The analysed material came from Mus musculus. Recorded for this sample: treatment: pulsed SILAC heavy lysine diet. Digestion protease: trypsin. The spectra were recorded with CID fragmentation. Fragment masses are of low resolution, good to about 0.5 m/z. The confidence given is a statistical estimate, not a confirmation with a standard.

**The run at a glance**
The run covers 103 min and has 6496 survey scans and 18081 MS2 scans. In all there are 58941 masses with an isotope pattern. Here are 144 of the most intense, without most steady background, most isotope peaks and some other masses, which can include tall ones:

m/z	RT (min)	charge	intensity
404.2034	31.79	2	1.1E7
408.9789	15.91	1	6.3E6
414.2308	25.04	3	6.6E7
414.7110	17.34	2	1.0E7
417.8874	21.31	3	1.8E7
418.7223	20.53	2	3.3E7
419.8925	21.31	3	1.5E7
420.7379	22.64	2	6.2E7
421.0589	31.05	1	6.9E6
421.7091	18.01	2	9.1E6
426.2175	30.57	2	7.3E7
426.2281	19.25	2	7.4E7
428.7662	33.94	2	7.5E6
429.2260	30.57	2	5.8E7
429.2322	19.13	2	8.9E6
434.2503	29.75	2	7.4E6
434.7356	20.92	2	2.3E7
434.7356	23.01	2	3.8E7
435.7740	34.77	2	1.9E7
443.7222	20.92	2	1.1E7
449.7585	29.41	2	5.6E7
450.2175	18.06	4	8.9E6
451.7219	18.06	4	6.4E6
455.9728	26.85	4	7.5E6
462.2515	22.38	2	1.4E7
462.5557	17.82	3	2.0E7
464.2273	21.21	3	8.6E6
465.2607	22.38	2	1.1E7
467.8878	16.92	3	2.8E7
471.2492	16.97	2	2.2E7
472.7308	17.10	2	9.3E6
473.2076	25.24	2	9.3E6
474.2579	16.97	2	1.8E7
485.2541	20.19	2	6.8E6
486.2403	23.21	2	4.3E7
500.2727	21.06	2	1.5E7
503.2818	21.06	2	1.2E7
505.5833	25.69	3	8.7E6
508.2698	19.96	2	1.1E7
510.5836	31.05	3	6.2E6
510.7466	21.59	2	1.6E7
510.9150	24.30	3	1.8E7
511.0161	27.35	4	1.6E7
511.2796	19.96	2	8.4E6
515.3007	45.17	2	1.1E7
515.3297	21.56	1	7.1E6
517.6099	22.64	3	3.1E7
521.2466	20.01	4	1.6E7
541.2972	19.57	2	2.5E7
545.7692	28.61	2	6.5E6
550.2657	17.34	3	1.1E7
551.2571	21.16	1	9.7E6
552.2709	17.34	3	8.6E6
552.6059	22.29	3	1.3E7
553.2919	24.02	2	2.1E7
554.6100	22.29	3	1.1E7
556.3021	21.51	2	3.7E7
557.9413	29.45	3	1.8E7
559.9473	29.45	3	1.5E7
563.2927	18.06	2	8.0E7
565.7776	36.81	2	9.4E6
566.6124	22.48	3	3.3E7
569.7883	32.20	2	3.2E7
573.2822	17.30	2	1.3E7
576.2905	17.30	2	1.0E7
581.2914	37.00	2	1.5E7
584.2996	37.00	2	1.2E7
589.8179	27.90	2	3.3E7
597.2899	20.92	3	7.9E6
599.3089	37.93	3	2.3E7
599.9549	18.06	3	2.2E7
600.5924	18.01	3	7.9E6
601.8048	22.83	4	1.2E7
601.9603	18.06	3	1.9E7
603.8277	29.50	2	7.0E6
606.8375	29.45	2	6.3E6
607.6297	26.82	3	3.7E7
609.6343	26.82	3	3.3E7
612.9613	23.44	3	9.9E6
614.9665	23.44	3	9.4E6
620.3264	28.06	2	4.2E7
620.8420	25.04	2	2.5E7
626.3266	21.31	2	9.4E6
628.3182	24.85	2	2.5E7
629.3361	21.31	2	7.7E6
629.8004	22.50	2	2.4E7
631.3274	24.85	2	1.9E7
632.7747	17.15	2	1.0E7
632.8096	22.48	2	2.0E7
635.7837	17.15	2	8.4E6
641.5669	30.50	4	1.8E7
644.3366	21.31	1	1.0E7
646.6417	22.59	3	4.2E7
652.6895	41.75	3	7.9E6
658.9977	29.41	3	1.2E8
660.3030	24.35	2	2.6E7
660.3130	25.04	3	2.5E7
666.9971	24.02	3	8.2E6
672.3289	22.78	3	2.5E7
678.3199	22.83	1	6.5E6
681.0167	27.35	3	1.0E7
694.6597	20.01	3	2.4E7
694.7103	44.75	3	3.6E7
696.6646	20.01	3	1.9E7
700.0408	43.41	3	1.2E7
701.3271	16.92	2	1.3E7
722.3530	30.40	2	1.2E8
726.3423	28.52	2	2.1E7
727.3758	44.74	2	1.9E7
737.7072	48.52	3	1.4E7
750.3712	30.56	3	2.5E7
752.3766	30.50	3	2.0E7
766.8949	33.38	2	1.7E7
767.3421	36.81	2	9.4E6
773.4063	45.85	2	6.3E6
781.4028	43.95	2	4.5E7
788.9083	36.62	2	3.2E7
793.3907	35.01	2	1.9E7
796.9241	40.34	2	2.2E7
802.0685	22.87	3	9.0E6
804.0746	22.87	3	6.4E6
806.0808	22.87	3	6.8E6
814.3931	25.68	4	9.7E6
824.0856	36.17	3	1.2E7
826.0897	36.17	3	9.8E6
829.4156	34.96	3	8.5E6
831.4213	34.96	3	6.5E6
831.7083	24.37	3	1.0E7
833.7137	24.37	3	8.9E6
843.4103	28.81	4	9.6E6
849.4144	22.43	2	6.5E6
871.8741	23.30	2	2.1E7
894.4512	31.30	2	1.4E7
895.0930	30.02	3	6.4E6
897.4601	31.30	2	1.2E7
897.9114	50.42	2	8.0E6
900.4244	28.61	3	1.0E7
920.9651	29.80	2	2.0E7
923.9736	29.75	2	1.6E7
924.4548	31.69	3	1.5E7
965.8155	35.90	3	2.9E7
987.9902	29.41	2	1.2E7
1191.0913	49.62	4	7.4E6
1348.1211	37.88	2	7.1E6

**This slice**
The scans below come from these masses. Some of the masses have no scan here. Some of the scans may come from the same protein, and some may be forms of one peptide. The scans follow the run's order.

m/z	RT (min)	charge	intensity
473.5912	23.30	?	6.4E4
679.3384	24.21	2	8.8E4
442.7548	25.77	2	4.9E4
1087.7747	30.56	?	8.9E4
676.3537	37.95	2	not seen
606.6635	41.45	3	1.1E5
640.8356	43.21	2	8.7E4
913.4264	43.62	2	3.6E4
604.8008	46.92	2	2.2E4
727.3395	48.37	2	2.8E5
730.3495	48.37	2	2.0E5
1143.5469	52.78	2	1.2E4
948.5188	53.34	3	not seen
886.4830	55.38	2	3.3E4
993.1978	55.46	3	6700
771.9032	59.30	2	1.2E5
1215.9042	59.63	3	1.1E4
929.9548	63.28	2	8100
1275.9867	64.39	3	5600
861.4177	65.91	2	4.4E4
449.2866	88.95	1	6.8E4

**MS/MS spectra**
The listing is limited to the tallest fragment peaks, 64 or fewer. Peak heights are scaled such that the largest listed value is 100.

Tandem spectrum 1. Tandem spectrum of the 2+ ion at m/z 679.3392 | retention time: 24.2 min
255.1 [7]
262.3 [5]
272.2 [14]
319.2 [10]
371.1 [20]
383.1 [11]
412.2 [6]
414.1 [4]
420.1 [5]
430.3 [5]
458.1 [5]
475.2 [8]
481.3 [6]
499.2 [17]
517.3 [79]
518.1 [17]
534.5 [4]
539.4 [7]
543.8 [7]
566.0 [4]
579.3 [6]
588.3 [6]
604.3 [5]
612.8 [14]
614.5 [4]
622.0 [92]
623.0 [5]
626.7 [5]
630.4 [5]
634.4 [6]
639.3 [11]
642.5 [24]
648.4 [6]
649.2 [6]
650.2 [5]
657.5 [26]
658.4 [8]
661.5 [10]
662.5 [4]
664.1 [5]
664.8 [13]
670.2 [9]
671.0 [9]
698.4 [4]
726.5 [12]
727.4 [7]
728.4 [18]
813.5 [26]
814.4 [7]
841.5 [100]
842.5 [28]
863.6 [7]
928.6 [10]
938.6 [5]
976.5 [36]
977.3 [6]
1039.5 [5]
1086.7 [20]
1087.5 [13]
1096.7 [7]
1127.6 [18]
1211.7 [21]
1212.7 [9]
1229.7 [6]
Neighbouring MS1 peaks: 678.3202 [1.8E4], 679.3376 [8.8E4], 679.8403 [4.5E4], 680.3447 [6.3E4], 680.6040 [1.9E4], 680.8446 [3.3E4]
Call: DRPGSGSALPTGDK
Reliability: almost certain, 99%
Explained peaks: 255.1 = b_2-NH3; 262.3 = y_2; 272.2 = b_2; 319.2 = y_3; 420.1 = y_4; 517.3 = y_5; 518.1 = y_5 isotope; 543.8 = y_12^2+; 622.0 = y_13^2+; 630.4 = y_6; 639.3 = b_7-H2O; 670.2 = precursor-H2O^2+; 728.4 = b_8; 813.5 = a_9; 841.5 = b_9; 842.5 = b_9 isotope; 938.6 = b_10; 1039.5 = b_11; 1086.7 = y_12; 1087.5 = y_12 isotope; 1096.7 = b_12; 1211.7 = b_13; 1212.7 = b_13 isotope

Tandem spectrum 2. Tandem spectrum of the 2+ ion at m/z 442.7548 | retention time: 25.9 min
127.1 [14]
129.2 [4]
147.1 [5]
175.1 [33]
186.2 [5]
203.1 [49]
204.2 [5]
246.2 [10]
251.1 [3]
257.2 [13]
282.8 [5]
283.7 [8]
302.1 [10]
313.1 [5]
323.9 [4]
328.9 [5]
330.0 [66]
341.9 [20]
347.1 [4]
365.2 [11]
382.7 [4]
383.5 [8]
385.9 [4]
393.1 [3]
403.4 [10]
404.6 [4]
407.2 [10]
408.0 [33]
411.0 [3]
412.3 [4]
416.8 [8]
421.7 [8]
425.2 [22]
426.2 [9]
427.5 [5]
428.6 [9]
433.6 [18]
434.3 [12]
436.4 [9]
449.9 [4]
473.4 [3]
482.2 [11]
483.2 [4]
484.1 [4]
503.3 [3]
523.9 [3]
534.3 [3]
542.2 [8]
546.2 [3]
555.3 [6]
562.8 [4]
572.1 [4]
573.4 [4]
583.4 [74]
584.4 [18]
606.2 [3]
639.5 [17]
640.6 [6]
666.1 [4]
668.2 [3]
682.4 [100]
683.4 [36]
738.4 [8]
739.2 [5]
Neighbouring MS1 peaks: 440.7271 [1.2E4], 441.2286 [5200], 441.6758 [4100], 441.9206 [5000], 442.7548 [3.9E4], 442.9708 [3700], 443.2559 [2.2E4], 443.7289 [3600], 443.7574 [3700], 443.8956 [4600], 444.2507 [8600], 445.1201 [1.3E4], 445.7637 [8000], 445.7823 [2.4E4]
Call: AMVTVHVK
Reliability: almost certain, 99%
Explained peaks: 147.1 = y_1; 175.1 = a_2; 203.1 = b_2; 246.2 = y_2; 302.1 = b_3; 341.9 = y_6^2+; 365.2 = y_3-H2O; 407.2 = y_7^2+; 433.6 = precursor-H2O^2+; 482.2 = y_4; 483.2 = y_4 isotope; 583.4 = y_5; 584.4 = y_5 isotope; 639.5 = b_6; 640.6 = b_6 isotope; 682.4 = y_6; 683.4 = y_6 isotope; 738.4 = b_7; 739.2 = b_7 isotope

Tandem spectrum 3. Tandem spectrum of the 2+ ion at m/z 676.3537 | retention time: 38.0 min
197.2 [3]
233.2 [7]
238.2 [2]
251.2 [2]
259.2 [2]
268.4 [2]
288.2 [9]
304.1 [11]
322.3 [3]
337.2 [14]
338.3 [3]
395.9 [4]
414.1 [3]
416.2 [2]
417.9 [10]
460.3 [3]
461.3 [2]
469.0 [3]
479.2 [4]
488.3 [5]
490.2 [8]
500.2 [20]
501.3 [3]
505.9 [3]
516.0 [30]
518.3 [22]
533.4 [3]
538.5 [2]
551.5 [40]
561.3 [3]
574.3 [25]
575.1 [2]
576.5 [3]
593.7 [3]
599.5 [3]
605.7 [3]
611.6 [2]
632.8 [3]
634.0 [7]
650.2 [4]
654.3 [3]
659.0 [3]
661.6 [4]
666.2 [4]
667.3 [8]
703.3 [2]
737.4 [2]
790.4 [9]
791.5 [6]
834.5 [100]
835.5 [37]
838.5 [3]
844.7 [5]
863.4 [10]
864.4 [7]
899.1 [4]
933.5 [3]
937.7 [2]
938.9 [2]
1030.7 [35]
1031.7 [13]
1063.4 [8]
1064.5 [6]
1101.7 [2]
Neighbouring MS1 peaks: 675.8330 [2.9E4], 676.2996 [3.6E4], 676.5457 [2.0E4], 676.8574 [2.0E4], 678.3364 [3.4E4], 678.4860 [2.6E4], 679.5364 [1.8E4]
Call: YSAPVPAQTYVR
Reliability: almost certain, 99%
Explained peaks: 233.2 = b_2-H2O; 251.2 = b_2; 304.1 = b_3-H2O; 322.3 = b_3; 417.9 = y_7^2+; 490.2 = a_5; 500.2 = b_5-H2O; 501.3 = b_5-H2O isotope; 516.0 = y_9^2+; 518.3 = b_5; 551.5 = y_10^2+; 666.2 = y_5; 737.4 = y_6; 834.5 = y_7; 835.5 = y_7 isotope; 933.5 = y_8; 1030.7 = y_9; 1031.7 = y_9 isotope; 1101.7 = y_10

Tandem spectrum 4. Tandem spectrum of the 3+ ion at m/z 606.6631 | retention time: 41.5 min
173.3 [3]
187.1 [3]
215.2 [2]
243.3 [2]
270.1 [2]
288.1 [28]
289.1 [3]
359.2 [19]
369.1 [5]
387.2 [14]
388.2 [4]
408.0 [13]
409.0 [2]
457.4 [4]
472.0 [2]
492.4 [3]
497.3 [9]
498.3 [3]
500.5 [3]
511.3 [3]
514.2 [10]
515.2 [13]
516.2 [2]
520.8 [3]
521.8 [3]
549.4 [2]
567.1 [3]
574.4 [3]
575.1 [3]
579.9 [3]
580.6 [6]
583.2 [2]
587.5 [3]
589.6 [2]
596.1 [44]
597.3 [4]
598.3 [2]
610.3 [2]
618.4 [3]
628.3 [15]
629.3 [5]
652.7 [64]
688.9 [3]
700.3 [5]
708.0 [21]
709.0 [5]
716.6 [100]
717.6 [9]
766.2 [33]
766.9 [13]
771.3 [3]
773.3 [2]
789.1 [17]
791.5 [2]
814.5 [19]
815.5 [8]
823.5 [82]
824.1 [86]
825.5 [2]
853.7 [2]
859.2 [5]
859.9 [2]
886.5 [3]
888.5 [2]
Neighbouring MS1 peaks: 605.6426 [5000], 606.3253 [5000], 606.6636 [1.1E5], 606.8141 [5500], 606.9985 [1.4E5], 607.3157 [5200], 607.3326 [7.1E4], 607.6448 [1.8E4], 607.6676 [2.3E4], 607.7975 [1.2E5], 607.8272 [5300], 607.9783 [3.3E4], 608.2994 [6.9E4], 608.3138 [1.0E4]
Call: TADVQIYNVPVTVKDR
Reliability: almost certain, 99%
Explained peaks: 270.1 = b_3-H2O; 288.1 = b_3; 359.2 = a_4 or y_6^2+; 369.1 = b_4-H2O; 387.2 = b_4; 388.2 = b_4 isotope; 408.0 = y_7^2+; 457.4 = y_8^2+; 497.3 = b_5-H2O; 514.2 = y_9^2+; 515.2 = b_5; 516.2 = b_5 isotope; 596.1 = y_10^2+; 610.3 = b_6-H2O; 618.4 = y_5; 628.3 = b_6; 629.3 = b_6 isotope; 652.7 = y_11^2+; 716.6 = y_12^2+; 766.2 = y_13^2+; 773.3 = b_7-H2O; 791.5 = b_7; 814.5 = y_7; 815.5 = y_7 isotope; 823.5 = y_14^2+

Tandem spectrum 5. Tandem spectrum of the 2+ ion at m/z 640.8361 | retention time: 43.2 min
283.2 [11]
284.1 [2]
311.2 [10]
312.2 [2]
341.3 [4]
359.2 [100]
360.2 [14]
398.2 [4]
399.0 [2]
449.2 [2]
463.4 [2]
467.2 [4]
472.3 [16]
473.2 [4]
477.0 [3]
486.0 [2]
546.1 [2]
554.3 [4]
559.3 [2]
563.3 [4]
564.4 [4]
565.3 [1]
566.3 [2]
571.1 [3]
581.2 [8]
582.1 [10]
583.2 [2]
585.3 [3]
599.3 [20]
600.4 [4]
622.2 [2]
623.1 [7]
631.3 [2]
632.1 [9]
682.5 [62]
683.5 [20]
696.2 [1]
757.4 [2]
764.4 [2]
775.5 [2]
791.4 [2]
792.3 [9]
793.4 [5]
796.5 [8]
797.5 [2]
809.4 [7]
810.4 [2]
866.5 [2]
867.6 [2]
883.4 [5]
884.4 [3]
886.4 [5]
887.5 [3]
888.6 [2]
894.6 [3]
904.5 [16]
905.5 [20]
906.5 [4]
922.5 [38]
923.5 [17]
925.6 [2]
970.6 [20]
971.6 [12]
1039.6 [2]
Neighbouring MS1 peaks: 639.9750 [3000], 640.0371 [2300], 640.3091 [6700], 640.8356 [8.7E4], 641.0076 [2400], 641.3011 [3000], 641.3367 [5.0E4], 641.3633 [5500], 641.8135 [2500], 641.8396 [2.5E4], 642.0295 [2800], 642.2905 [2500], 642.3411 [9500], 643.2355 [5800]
Call: YFSSNPIIPSR
Reliability: almost certain, 99%
Explained peaks: 283.2 = a_2; 311.2 = b_2; 359.2 = y_3; 360.2 = y_3 isotope; 398.2 = b_3; 399.0 = b_3 isotope; 467.2 = b_4-H2O; 472.3 = y_4; 473.2 = y_4 isotope; 581.2 = b_5-H2O; 582.1 = b_5-NH3; 583.2 = b_5-NH3 isotope; 599.3 = b_5; 600.4 = b_5 isotope; 632.1 = precursor-H2O^2+; 682.5 = y_6; 683.5 = y_6 isotope; 791.4 = b_7-H2O; 792.3 = b_7-NH3; 793.4 = b_7-NH3 isotope; 796.5 = y_7; 797.5 = y_7 isotope; 809.4 = b_7; 810.4 = b_7 isotope; 883.4 = y_8; 884.4 = y_8 isotope; 894.6 = a_8; 904.5 = b_8-H2O; 905.5 = b_8-NH3; 906.5 = b_8-NH3 isotope; 922.5 = b_8; 923.5 = b_8 isotope; 970.6 = y_9; 971.6 = y_9 isotope

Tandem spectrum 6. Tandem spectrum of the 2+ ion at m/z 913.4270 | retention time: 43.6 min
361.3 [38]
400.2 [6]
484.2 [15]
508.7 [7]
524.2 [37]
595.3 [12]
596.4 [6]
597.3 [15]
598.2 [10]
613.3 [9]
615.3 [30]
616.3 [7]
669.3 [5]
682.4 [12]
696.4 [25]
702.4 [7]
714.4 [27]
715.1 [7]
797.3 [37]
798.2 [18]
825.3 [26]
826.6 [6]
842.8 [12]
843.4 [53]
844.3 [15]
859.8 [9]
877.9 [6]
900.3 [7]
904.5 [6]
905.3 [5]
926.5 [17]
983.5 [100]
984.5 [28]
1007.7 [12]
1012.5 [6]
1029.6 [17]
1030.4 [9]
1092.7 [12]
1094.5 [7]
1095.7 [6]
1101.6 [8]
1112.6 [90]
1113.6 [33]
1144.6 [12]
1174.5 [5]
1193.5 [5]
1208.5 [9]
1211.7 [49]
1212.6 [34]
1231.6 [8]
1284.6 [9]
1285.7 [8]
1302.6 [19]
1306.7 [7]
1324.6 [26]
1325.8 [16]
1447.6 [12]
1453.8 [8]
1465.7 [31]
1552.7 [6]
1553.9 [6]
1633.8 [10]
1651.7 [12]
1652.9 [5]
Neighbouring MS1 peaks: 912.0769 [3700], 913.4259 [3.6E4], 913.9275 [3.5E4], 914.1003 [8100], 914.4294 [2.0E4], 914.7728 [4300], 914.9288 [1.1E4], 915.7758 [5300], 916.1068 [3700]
Call: TEAAEIVEGEDSAYSVR
Reliability: almost certain, 99%
Explained peaks: 361.3 = y_3; 484.2 = b_5-H2O; 524.2 = y_4; 595.3 = y_5; 596.4 = y_5 isotope; 597.3 = b_6-H2O; 615.3 = b_6; 616.3 = b_6 isotope; 682.4 = y_6; 696.4 = b_7-H2O; 714.4 = b_7; 797.3 = y_7; 798.2 = y_7 isotope; 825.3 = b_8-H2O; 843.4 = b_8; 844.3 = b_8 isotope; 900.3 = b_9; 904.5 = precursor-H2O^2+; 926.5 = y_8; 983.5 = y_9; 984.5 = y_9 isotope; 1012.5 = b_10-NH3; 1029.6 = b_10; 1030.4 = b_10 isotope; 1094.5 = y_10-H2O; 1095.7 = y_10-H2O isotope; 1112.6 = y_10; 1113.6 = y_10 isotope; 1144.6 = b_11; 1193.5 = y_11-H2O; 1211.7 = y_11; 1212.6 = y_11 isotope; 1231.6 = b_12; 1284.6 = b_13-H2O; 1285.7 = b_13-H2O isotope; 1302.6 = b_13; 1306.7 = y_12-H2O; 1324.6 = y_12; 1447.6 = b_14-H2O; 1453.8 = y_13; 1465.7 = b_14; 1552.7 = b_15; 1553.9 = b_15 isotope; 1633.8 = b_16-H2O; 1651.7 = b_16

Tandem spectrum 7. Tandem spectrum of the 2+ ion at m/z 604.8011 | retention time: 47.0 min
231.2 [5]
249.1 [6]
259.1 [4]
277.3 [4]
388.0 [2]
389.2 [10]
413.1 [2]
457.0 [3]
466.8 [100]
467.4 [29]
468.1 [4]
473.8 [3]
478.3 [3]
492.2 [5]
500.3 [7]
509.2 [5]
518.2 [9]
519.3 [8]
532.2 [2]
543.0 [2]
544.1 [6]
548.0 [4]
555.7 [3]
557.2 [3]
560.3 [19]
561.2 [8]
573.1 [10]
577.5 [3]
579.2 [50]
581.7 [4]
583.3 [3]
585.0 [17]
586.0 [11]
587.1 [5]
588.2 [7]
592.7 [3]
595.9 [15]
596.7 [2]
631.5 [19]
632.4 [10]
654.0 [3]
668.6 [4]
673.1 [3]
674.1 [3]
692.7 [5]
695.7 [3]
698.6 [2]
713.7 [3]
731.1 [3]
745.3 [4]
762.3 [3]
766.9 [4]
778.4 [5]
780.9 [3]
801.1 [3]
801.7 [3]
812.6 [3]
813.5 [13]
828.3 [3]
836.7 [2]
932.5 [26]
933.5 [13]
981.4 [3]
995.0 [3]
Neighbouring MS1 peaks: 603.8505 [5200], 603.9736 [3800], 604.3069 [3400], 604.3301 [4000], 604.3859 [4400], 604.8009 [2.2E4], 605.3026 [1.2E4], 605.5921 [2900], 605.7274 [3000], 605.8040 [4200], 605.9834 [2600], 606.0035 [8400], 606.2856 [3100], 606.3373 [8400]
Call: EFPGFLENQK
Reliability: highly likely, 90%
Other possibilities: M(+15.99)ESNTIQLTR (less likely, 5%)
Different peptides fit this precursor.
Explained peaks, taking the likeliest candidate: 249.1 = a_2; 259.1 = b_2-H2O; 389.2 = y_3; 413.1 = b_4-H2O; 466.8 = y_8^2+; 500.3 = y_4-H2O; 518.2 = y_4; 560.3 = b_5-H2O; 561.2 = b_5-H2O isotope; 595.9 = precursor-H2O^2+; 631.5 = y_5; 632.4 = y_5 isotope; 778.4 = y_6; 932.5 = y_8; 933.5 = y_8 isotope

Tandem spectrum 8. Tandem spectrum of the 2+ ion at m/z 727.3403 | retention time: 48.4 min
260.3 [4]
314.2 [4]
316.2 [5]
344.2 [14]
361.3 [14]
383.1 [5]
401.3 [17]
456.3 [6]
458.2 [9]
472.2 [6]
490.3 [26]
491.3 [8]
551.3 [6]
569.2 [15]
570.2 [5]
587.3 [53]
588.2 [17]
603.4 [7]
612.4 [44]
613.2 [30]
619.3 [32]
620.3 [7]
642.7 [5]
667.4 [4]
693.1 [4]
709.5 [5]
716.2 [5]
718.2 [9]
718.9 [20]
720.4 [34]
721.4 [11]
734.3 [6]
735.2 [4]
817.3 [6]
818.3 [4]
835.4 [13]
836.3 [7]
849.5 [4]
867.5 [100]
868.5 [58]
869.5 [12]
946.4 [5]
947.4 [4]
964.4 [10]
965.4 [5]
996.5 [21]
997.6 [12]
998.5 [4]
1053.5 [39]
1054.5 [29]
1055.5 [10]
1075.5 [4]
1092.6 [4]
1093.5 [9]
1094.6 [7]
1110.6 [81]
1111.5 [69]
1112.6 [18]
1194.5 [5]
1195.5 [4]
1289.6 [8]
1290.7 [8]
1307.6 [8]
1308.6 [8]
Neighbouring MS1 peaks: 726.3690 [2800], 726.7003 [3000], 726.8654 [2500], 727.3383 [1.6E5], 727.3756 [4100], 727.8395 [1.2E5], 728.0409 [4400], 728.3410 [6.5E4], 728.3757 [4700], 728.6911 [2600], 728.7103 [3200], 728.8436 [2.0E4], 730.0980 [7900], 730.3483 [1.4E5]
Call: DDLGGEFTEETIK
Reliability: almost certain, 99%
Explained peaks: 260.3 = y_2; 316.2 = a_3; 344.2 = b_3; 361.3 = y_3; 383.1 = b_4-H2O; 401.3 = b_4; 458.2 = b_5; 472.2 = y_4-H2O; 490.3 = y_4; 491.3 = y_4 isotope; 569.2 = b_6-H2O; 570.2 = b_6-H2O isotope; 587.3 = b_6; 588.2 = b_6 isotope; 612.4 = y_11^2+; 619.3 = y_5; 620.3 = y_5 isotope; 716.2 = b_7-H2O; 718.2 = precursor-H2O^2+; 720.4 = y_6; 721.4 = y_6 isotope; 734.3 = b_7; 817.3 = b_8-H2O; 818.3 = b_8-H2O isotope; 835.4 = b_8; 836.3 = b_8 isotope; 849.5 = y_7-H2O; 867.5 = y_7; 868.5 = y_7 isotope; 946.4 = b_9-H2O; 964.4 = b_9; 965.4 = b_9 isotope; 996.5 = y_8; 997.6 = y_8 isotope; 1053.5 = y_9; 1054.5 = y_9 isotope; 1075.5 = b_10-H2O; 1092.6 = y_10-H2O; 1093.5 = b_10; 1094.6 = b_10 isotope; 1110.6 = y_10; 1111.5 = y_10 isotope; 1194.5 = b_11; 1195.5 = b_11 isotope; 1289.6 = b_12-H2O; 1290.7 = b_12-H2O isotope; 1307.6 = b_12; 1308.6 = b_12 isotope

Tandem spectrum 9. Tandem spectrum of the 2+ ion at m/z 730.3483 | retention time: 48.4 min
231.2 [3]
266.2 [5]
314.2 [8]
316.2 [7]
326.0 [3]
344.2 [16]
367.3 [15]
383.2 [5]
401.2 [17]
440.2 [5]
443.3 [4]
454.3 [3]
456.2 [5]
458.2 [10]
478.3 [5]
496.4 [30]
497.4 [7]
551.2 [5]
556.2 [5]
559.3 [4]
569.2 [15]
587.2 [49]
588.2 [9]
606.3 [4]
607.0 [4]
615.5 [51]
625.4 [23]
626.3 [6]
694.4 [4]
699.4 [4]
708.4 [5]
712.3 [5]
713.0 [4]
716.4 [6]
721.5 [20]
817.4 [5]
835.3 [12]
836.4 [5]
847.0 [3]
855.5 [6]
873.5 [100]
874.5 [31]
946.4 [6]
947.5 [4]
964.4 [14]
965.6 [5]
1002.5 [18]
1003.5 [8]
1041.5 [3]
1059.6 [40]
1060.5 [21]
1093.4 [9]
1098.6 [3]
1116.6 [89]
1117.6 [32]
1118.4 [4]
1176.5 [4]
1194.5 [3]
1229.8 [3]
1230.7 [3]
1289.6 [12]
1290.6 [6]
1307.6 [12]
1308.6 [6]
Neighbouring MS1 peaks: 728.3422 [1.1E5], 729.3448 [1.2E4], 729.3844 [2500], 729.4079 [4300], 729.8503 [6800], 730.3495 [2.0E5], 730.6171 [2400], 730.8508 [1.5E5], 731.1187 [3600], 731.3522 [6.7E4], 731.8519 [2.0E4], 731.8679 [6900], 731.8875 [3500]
Compared with scan 8, this peptide measures about 6.02 Da heavier. Recurring here: that scan's b_4, b_5, b_6, b_8, b_9, b_10, b_11 and b_12. Shifted by that mass: that scan's y_2 to 266.2, y_3 to 367.3, y_4 to 496.4, y_5 to 625.4, y_7 to 873.5.
Call: DDLGGEFTEETIK(+6.02)
Reliability: almost certain, 99%
Explained peaks: 231.2 = b_2; 266.2 = y_2; 316.2 = a_3; 344.2 = b_3; 367.3 = y_3; 383.2 = b_4-H2O; 401.2 = b_4; 440.2 = b_5-H2O; 458.2 = b_5; 478.3 = y_4-H2O; 496.4 = y_4; 497.4 = y_4 isotope; 569.2 = b_6-H2O; 587.2 = b_6; 588.2 = b_6 isotope; 615.5 = y_11^2+; 625.4 = y_5; 626.3 = y_5 isotope; 708.4 = y_6-H2O; 716.4 = b_7-H2O; 721.5 = precursor-H2O^2+; 817.4 = b_8-H2O; 835.3 = b_8; 836.4 = b_8 isotope; 855.5 = y_7-H2O; 873.5 = y_7; 874.5 = y_7 isotope; 946.4 = b_9-H2O; 947.5 = b_9-H2O isotope; 964.4 = b_9; 1002.5 = y_8; 1003.5 = y_8 isotope; 1041.5 = y_9-H2O; 1059.6 = y_9; 1060.5 = y_9 isotope; 1093.4 = b_10; 1098.6 = y_10-H2O; 1116.6 = y_10; 1117.6 = y_10 isotope; 1176.5 = b_11-H2O; 1194.5 = b_11; 1229.8 = y_11; 1289.6 = b_12-H2O; 1290.6 = b_12-H2O isotope; 1307.6 = b_12; 1308.6 = b_12 isotope

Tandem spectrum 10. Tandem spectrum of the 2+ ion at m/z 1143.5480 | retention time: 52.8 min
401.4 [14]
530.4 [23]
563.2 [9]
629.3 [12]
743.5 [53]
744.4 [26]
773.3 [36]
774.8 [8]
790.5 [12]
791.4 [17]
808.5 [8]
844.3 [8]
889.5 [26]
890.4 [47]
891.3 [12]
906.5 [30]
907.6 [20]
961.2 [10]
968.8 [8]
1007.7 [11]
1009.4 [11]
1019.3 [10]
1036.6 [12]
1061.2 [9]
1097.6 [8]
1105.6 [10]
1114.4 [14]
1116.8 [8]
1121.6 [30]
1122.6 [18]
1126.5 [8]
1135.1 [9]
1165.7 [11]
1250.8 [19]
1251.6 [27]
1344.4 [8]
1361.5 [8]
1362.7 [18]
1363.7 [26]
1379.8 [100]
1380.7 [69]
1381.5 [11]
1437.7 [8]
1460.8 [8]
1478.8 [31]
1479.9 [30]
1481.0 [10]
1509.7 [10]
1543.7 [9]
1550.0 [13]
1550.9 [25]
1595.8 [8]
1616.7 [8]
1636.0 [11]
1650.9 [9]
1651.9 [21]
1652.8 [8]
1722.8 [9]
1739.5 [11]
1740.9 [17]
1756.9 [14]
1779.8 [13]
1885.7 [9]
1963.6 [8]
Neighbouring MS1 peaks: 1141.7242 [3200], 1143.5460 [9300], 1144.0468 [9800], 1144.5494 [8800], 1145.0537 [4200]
Call: QNTYETAVEENTYNVEILR
Reliability: almost certain, 99%
Explained peaks: 401.4 = y_3; 530.4 = y_4; 629.3 = y_5; 743.5 = y_6; 744.4 = y_6 isotope; 790.5 = b_7-H2O; 791.4 = b_7-NH3; 808.5 = b_7; 889.5 = b_8-H2O; 890.4 = b_8-NH3 or y_15^2+; 906.5 = y_7; 1007.7 = y_8; 1036.6 = b_9; 1121.6 = y_9; 1122.6 = y_9 isotope; 1165.7 = b_10; 1250.8 = y_10; 1361.5 = y_11-H2O; 1362.7 = b_12-H2O or y_11-NH3; 1363.7 = b_12-NH3; 1379.8 = y_11; 1460.8 = y_12-H2O; 1478.8 = y_12; 1479.9 = y_12 isotope; 1543.7 = b_13; 1550.0 = y_13; 1650.9 = y_14; 1756.9 = b_15; 1779.8 = y_15; 1885.7 = b_16

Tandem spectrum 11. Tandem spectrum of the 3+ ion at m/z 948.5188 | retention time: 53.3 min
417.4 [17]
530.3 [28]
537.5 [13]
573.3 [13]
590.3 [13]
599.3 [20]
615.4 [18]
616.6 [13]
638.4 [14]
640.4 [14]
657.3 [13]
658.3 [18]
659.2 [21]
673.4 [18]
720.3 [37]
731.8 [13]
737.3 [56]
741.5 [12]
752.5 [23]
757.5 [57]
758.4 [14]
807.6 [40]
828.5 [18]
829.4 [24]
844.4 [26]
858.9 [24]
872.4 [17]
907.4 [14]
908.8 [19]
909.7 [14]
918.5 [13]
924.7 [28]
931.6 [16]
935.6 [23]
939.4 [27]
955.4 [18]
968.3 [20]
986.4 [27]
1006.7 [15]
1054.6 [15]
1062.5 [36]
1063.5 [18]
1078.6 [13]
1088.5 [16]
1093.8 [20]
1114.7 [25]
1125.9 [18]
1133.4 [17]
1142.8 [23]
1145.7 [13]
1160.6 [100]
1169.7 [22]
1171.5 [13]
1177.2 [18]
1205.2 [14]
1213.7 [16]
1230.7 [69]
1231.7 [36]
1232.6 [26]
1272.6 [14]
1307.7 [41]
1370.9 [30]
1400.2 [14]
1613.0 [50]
Call: LTVTSLQETGLKVNQPASFAVQLNGAR isolated at M+1
Reliability: highly likely, 85%
Explained peaks: 417.4 = y_4; 530.3 = y_5; 615.4 = b_6; 640.4 = y_6-H2O; 658.3 = y_6; 737.3 = y_14^2+; 757.5 = y_7; 758.4 = y_7 isotope; 828.5 = y_8; 872.4 = b_8; 935.6 = y_18^2+; 986.4 = y_19^2+; 1062.5 = y_10; 1063.5 = y_10 isotope; 1114.7 = y_21^2+; 1171.5 = y_22^2+; 1213.7 = b_23^2+ or y_12-NH3; 1230.7 = y_12; 1231.7 = y_12 isotope; 1370.9 = b_13; 1613.0 = b_15

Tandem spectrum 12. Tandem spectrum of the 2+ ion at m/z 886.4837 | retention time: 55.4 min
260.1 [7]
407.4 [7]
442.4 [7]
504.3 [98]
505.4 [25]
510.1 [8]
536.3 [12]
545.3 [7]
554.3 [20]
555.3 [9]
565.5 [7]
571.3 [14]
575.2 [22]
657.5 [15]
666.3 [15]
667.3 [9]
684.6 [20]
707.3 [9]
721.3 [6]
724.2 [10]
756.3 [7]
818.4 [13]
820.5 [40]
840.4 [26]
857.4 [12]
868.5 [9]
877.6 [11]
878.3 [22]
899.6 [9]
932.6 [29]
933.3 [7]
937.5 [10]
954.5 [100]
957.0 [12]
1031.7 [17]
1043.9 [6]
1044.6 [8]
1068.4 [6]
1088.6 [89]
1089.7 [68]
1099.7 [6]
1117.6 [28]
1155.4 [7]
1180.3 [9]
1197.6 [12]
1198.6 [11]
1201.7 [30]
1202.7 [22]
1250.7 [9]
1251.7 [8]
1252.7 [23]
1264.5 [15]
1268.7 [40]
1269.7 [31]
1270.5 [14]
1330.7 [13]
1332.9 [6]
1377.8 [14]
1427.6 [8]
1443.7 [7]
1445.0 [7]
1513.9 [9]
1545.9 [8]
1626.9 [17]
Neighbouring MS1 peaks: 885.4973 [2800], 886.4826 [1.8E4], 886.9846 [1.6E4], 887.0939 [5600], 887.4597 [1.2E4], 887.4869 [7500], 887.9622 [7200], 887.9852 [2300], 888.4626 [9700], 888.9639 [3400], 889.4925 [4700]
Call: QVTLEIGVNNEAPFIK
Reliability: almost certain, 99%
Explained peaks: 260.1 = y_2; 407.4 = y_3; 442.4 = b_4; 504.3 = y_4; 505.4 = y_4 isotope; 554.3 = b_5-NH3; 555.3 = b_5-NH3 isotope; 571.3 = b_5; 575.2 = y_5; 666.3 = b_6-H2O or y_12^2+; 684.6 = b_6; 724.2 = b_7-NH3; 818.4 = y_7; 840.4 = b_8; 877.6 = precursor-H2O^2+; 932.6 = y_8; 937.5 = b_9-NH3; 954.5 = b_9; 1031.7 = y_9; 1068.4 = b_10; 1088.6 = y_10; 1089.7 = y_10 isotope; 1197.6 = b_11; 1198.6 = b_11 isotope; 1201.7 = y_11; 1202.7 = y_11 isotope; 1250.7 = b_12-H2O; 1268.7 = b_12; 1269.7 = b_12 isotope; 1330.7 = y_12; 1443.7 = y_13; 1626.9 = y_15-NH3

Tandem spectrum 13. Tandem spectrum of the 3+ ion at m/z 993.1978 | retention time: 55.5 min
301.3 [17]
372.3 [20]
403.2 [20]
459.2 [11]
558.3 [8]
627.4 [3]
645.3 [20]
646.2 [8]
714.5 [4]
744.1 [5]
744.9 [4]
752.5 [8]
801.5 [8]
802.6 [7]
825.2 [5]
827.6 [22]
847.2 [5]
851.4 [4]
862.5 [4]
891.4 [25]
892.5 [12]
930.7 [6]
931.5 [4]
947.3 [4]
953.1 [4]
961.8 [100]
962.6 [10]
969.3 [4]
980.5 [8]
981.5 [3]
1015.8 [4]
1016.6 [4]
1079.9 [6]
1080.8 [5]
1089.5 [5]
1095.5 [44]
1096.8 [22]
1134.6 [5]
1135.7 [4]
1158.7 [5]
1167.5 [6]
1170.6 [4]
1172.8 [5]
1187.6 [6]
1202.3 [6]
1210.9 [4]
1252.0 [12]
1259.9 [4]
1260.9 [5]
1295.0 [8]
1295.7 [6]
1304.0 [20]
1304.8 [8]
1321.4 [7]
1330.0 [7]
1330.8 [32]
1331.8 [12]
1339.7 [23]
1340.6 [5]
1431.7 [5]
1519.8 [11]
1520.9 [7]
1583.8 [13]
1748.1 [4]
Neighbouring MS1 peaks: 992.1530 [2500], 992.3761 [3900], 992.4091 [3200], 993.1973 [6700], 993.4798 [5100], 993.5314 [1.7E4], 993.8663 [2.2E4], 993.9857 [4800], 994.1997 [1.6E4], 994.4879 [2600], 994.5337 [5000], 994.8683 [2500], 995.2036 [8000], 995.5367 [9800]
Call: ALLPDTEYKVTVTPVYTVGEGVSVSAPGK
Reliability: highly likely, 90%
Explained peaks: 301.3 = y_3; 372.3 = y_4; 459.2 = y_5; 558.3 = y_6; 627.4 = y_7-H2O; 645.3 = y_7; 646.2 = y_7 isotope; 801.5 = y_9; 1170.6 = y_13-NH3; 1187.6 = y_13; 1210.9 = b_23^2+; 1295.0 = b_25-H2O^2+; 1304.0 = b_25^2+; 1330.8 = b_12; 1331.8 = b_12 isotope

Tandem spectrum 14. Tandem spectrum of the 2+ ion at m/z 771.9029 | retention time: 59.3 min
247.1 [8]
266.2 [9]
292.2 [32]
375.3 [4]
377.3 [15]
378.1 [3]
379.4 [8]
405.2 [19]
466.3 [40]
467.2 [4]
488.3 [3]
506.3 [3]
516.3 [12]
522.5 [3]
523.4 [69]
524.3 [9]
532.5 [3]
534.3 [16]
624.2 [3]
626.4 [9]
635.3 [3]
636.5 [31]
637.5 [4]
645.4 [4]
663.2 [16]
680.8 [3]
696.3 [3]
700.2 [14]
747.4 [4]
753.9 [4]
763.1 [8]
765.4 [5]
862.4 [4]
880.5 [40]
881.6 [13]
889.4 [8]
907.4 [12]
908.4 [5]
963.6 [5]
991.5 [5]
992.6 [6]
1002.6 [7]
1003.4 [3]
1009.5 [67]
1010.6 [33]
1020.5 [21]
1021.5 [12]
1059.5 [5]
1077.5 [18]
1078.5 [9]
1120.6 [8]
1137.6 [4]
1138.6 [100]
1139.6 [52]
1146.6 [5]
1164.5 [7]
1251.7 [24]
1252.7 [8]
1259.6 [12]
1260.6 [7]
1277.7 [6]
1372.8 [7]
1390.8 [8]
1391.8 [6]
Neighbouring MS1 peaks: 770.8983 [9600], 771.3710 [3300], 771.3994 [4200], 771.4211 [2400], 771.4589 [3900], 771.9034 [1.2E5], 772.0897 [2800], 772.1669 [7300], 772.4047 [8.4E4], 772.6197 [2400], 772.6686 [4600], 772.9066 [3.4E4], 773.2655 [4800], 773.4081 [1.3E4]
Call: SGFIEEDELGSILK(+6.02)
Reliability: almost certain, 99%
Explained peaks: 266.2 = y_2; 292.2 = b_3; 377.3 = a_4; 379.4 = y_3; 405.2 = b_4; 466.3 = y_4; 467.2 = y_4 isotope; 516.3 = b_5-H2O; 523.4 = y_5; 524.3 = y_5 isotope; 534.3 = b_5; 626.4 = y_11^2+; 635.3 = a_6; 636.5 = y_6; 637.5 = y_6 isotope; 645.4 = b_6-H2O; 663.2 = b_6; 700.2 = y_12^2+; 747.4 = y_7-H2O; 763.1 = precursor-H2O^2+; 765.4 = y_7; 862.4 = y_8-H2O; 880.5 = y_8; 881.6 = y_8 isotope; 889.4 = b_8-H2O; 907.4 = b_8; 908.4 = b_8 isotope; 991.5 = y_9-H2O; 1002.6 = b_9-H2O; 1003.4 = b_9-H2O isotope; 1009.5 = y_9; 1010.6 = y_9 isotope; 1020.5 = b_9; 1021.5 = b_9 isotope; 1059.5 = b_10-H2O; 1077.5 = b_10; 1078.5 = b_10 isotope; 1120.6 = y_10-H2O; 1138.6 = y_10; 1139.6 = y_10 isotope; 1146.6 = b_11-H2O; 1164.5 = b_11; 1251.7 = y_11; 1252.7 = y_11 isotope; 1259.6 = b_12-H2O; 1260.6 = b_12-H2O isotope; 1277.7 = b_12; 1372.8 = b_13-H2O; 1390.8 = b_13; 1391.8 = b_13 isotope

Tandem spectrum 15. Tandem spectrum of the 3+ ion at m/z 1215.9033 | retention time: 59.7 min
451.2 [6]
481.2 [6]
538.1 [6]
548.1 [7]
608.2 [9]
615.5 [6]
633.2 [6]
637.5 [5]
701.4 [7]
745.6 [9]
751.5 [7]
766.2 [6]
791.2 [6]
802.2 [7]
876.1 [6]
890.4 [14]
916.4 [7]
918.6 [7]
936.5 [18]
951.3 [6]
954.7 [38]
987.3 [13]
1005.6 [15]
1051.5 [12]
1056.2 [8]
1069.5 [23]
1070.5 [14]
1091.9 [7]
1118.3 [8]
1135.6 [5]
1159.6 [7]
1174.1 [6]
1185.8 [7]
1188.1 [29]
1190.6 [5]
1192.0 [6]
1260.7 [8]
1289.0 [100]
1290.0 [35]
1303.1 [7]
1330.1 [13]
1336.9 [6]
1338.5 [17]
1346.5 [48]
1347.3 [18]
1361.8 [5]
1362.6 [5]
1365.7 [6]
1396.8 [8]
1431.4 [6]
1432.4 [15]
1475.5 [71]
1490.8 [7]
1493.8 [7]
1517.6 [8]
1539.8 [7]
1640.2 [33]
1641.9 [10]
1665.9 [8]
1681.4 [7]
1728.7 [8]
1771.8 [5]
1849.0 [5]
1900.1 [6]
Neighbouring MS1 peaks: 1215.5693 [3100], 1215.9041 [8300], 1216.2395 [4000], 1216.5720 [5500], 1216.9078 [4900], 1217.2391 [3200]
Call: M(+15.99)GYTDISAVDPDEPIHGPPFQFN(+0.98)LANTSPEVNR
Reliability: about even, 50%
Other possibilities: M(+15.99)GYTDISAVDPDEPIHGPPFQ(+0.98)FNLANTSPEVNR (less likely, 35%)
These differ only in where the modification sits.
Explained peaks, taking the likeliest candidate: 451.2 = b_4-H2O; 608.2 = y_11^2+; 701.4 = y_6; 954.7 = b_9; 987.3 = y_9; 1051.5 = b_10-H2O; 1069.5 = b_10; 1070.5 = b_10 isotope; 1118.3 = y_20^2+; 1174.1 = y_21-H2O^2+; 1289.0 = y_23^2+; 1330.1 = b_24^2+; 1346.5 = y_24^2+; 1362.6 = y_12; 1365.7 = b_25^2+; 1475.5 = y_27^2+; 1490.8 = y_13; 1640.2 = y_30^2+

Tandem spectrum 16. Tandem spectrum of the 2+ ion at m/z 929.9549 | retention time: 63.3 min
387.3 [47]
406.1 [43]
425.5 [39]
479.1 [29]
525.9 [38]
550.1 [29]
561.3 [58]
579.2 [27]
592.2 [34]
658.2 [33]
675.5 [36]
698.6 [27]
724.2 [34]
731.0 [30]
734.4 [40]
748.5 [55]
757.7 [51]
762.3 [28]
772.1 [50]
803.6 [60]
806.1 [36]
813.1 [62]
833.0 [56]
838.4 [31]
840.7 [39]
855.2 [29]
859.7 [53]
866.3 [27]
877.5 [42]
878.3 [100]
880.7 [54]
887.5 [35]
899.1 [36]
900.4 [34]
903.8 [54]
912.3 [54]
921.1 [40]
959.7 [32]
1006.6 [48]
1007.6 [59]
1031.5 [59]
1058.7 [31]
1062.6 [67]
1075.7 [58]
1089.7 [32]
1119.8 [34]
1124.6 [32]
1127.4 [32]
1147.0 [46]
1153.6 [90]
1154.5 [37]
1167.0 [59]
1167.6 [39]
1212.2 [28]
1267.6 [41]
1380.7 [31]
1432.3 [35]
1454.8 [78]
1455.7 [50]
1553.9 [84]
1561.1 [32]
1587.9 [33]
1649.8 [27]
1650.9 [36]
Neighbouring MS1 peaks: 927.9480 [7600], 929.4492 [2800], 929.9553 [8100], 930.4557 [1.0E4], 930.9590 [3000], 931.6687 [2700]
Call: DGDGK(+6.02)IGVEEFSTLVAES
Reliability: almost certain, 99%
Explained peaks: 748.5 = b_8; 877.5 = b_9; 921.1 = precursor-H2O^2+; 1006.6 = b_10; 1153.6 = b_11; 1154.5 = b_11 isotope; 1267.6 = y_12; 1380.7 = y_13; 1454.8 = b_14; 1455.7 = b_14 isotope; 1553.9 = b_15

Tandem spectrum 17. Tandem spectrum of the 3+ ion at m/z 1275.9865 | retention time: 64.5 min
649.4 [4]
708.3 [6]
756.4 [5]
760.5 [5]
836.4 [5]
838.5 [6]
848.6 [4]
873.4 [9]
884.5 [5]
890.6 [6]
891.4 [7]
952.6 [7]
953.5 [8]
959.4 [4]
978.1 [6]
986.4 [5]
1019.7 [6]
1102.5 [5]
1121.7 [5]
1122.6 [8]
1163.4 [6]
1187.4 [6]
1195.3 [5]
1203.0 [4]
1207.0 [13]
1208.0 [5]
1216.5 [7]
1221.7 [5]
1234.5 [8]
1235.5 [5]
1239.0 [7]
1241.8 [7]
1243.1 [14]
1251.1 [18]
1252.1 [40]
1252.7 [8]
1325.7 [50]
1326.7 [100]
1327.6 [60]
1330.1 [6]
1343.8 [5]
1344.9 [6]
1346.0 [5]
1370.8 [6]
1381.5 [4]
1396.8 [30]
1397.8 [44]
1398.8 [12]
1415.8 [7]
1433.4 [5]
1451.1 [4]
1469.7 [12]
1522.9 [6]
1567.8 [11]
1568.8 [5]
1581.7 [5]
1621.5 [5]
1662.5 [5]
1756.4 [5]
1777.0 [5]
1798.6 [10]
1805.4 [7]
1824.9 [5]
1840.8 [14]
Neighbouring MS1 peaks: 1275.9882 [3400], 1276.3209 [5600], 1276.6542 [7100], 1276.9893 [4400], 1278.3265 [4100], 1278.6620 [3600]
Call: VAADTFTALKNPNAM(+15.99)LVNLEEGLAPTYQDVLYQAK isolated at M+1
Reliability: less likely, 20%
Other possibilities: VAADTFTALKN(+0.98)PNAM(+15.99)LVNLEEGLAPTYQDVLYQAK (less likely, 15%); VAADTFTALKNPN(+0.98)AM(+15.99)LVNLEEGLAPTYQDVLYQAK (less likely, 10%)
Explained peaks, taking the likeliest candidate: 836.4 = y_7; 848.6 = y_15^2+; 873.4 = b_9-NH3; 890.6 = b_9; 1207.0 = b_23-NH3^2+; 1243.1 = y_34^3+; 1251.1 = b_24^2+; 1325.7 = y_11; 1326.7 = b_13-NH3; 1327.6 = b_13-NH3 isotope; 1343.8 = b_13; 1396.8 = y_12; 1397.8 = b_14-NH3; 1398.8 = b_14-NH3 isotope; 1824.9 = y_16

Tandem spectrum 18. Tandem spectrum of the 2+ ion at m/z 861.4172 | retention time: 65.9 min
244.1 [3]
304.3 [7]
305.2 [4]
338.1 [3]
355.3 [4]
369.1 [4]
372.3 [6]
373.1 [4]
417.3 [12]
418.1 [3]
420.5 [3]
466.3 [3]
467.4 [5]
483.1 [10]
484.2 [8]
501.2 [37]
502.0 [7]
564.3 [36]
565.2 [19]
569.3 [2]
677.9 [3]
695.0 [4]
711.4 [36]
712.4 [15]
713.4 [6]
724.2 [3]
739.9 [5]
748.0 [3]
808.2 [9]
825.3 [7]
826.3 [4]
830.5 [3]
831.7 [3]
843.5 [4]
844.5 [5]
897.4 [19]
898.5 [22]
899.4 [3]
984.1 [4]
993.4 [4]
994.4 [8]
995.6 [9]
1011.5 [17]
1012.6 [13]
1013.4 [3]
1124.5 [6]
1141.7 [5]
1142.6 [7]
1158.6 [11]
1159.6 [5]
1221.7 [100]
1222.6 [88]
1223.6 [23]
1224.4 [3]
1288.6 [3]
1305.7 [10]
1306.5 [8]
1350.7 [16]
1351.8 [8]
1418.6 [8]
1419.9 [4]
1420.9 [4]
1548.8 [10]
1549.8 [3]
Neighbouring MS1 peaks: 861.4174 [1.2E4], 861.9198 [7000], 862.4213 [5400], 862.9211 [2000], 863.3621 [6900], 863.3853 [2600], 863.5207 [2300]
Call: GADQEPLNWFFIER
Reliability: almost certain, 99%
Explained peaks: 244.1 = b_3; 304.3 = y_2; 355.3 = b_4-NH3; 372.3 = b_4; 417.3 = y_3; 418.1 = y_3 isotope; 483.1 = b_5-H2O; 501.2 = b_5; 502.0 = b_5 isotope; 564.3 = y_4; 711.4 = y_5; 712.4 = y_5 isotope; 739.9 = y_11^2+; 825.3 = b_8; 826.3 = b_8 isotope; 897.4 = y_6; 994.4 = b_9-NH3; 1011.5 = y_7 or b_9; 1124.5 = y_8; 1158.6 = b_10; 1159.6 = b_10 isotope; 1221.7 = y_9; 1222.6 = y_9 isotope; 1288.6 = b_11-NH3; 1305.7 = b_11; 1306.5 = b_11 isotope; 1350.7 = y_10; 1351.8 = y_10 isotope; 1418.6 = b_12

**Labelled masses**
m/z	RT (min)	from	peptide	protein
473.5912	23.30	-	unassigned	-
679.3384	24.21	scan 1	DRPGSGSALPTGDK	Cdsn
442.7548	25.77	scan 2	AMVTVHVK	Dsc3
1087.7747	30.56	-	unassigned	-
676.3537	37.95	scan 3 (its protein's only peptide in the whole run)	YSAPVPAQTYVR	Kplce (rests on one peptide)
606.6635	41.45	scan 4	TADVQIYNVPVTVKDR	Dsc3
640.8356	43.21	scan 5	YFSSNPIIPSR	Cdsn
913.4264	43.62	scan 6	TEAAEIVEGEDSAYSVR	Flnc
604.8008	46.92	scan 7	EFPGFLENQK	-
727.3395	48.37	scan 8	DDLGGEFTEETIK	Col5a1
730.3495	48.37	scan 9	DDLGGEFTEETIK(+6.02)	Col5a1
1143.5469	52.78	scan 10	QNTYETAVEENTYNVEILR	Dsc3
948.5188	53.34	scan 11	LTVTSLQETGLKVNQPASFAVQLNGAR isolated at M+1	Flnc
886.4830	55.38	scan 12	QVTLEIGVNNEAPFIK	Dsc3
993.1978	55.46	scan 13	ALLPDTEYKVTVTPVYTVGEGVSVSAPGK	Col14a1
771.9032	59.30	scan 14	SGFIEEDELGSILK(+6.02)	Pvalb
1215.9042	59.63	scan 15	M(+15.99)GYTDISAVDPDEPIHGPPFQFN(+0.98)LANTSPEVNR (site uncertain)	Dsc3
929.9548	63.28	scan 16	DGDGK(+6.02)IGVEEFSTLVAES	Pvalb
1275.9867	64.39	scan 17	VAADTFTALKNPNAM(+15.99)LVNLEEGLAPTYQDVLYQAK isolated at M+1 (only a guess)	Iqgap1, if the peptide is right
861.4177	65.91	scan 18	GADQEPLNWFFIER	Dsc3
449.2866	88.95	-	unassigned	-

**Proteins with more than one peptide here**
- Scans 1 and 5: 2 peptides of Corneodesmosin (Cdsn, Q7TPC1). These scans cover residues 210-223 and 377-387 of its 561 residues.
- Scans 2, 4, 10, 12, 15 and 18: 6 peptides of Desmocollin-3 (Dsc3, P55850). These scans cover residues 177-190, 357-375, 430-445, 457-464, 590-622 and 641-656 of its 896 residues.
- Scans 6 and 11: 2 peptides of Filamin-C (Flnc, Q8VHX6). These scans cover residues 2262-2278 and 2412-2438 of its 2726 residues.
- Scans 14 and 16: 2 peptides of Parvalbumin alpha (Pvalb, P32848). These scans cover residues 56-69 and 93-110 of its 110 residues.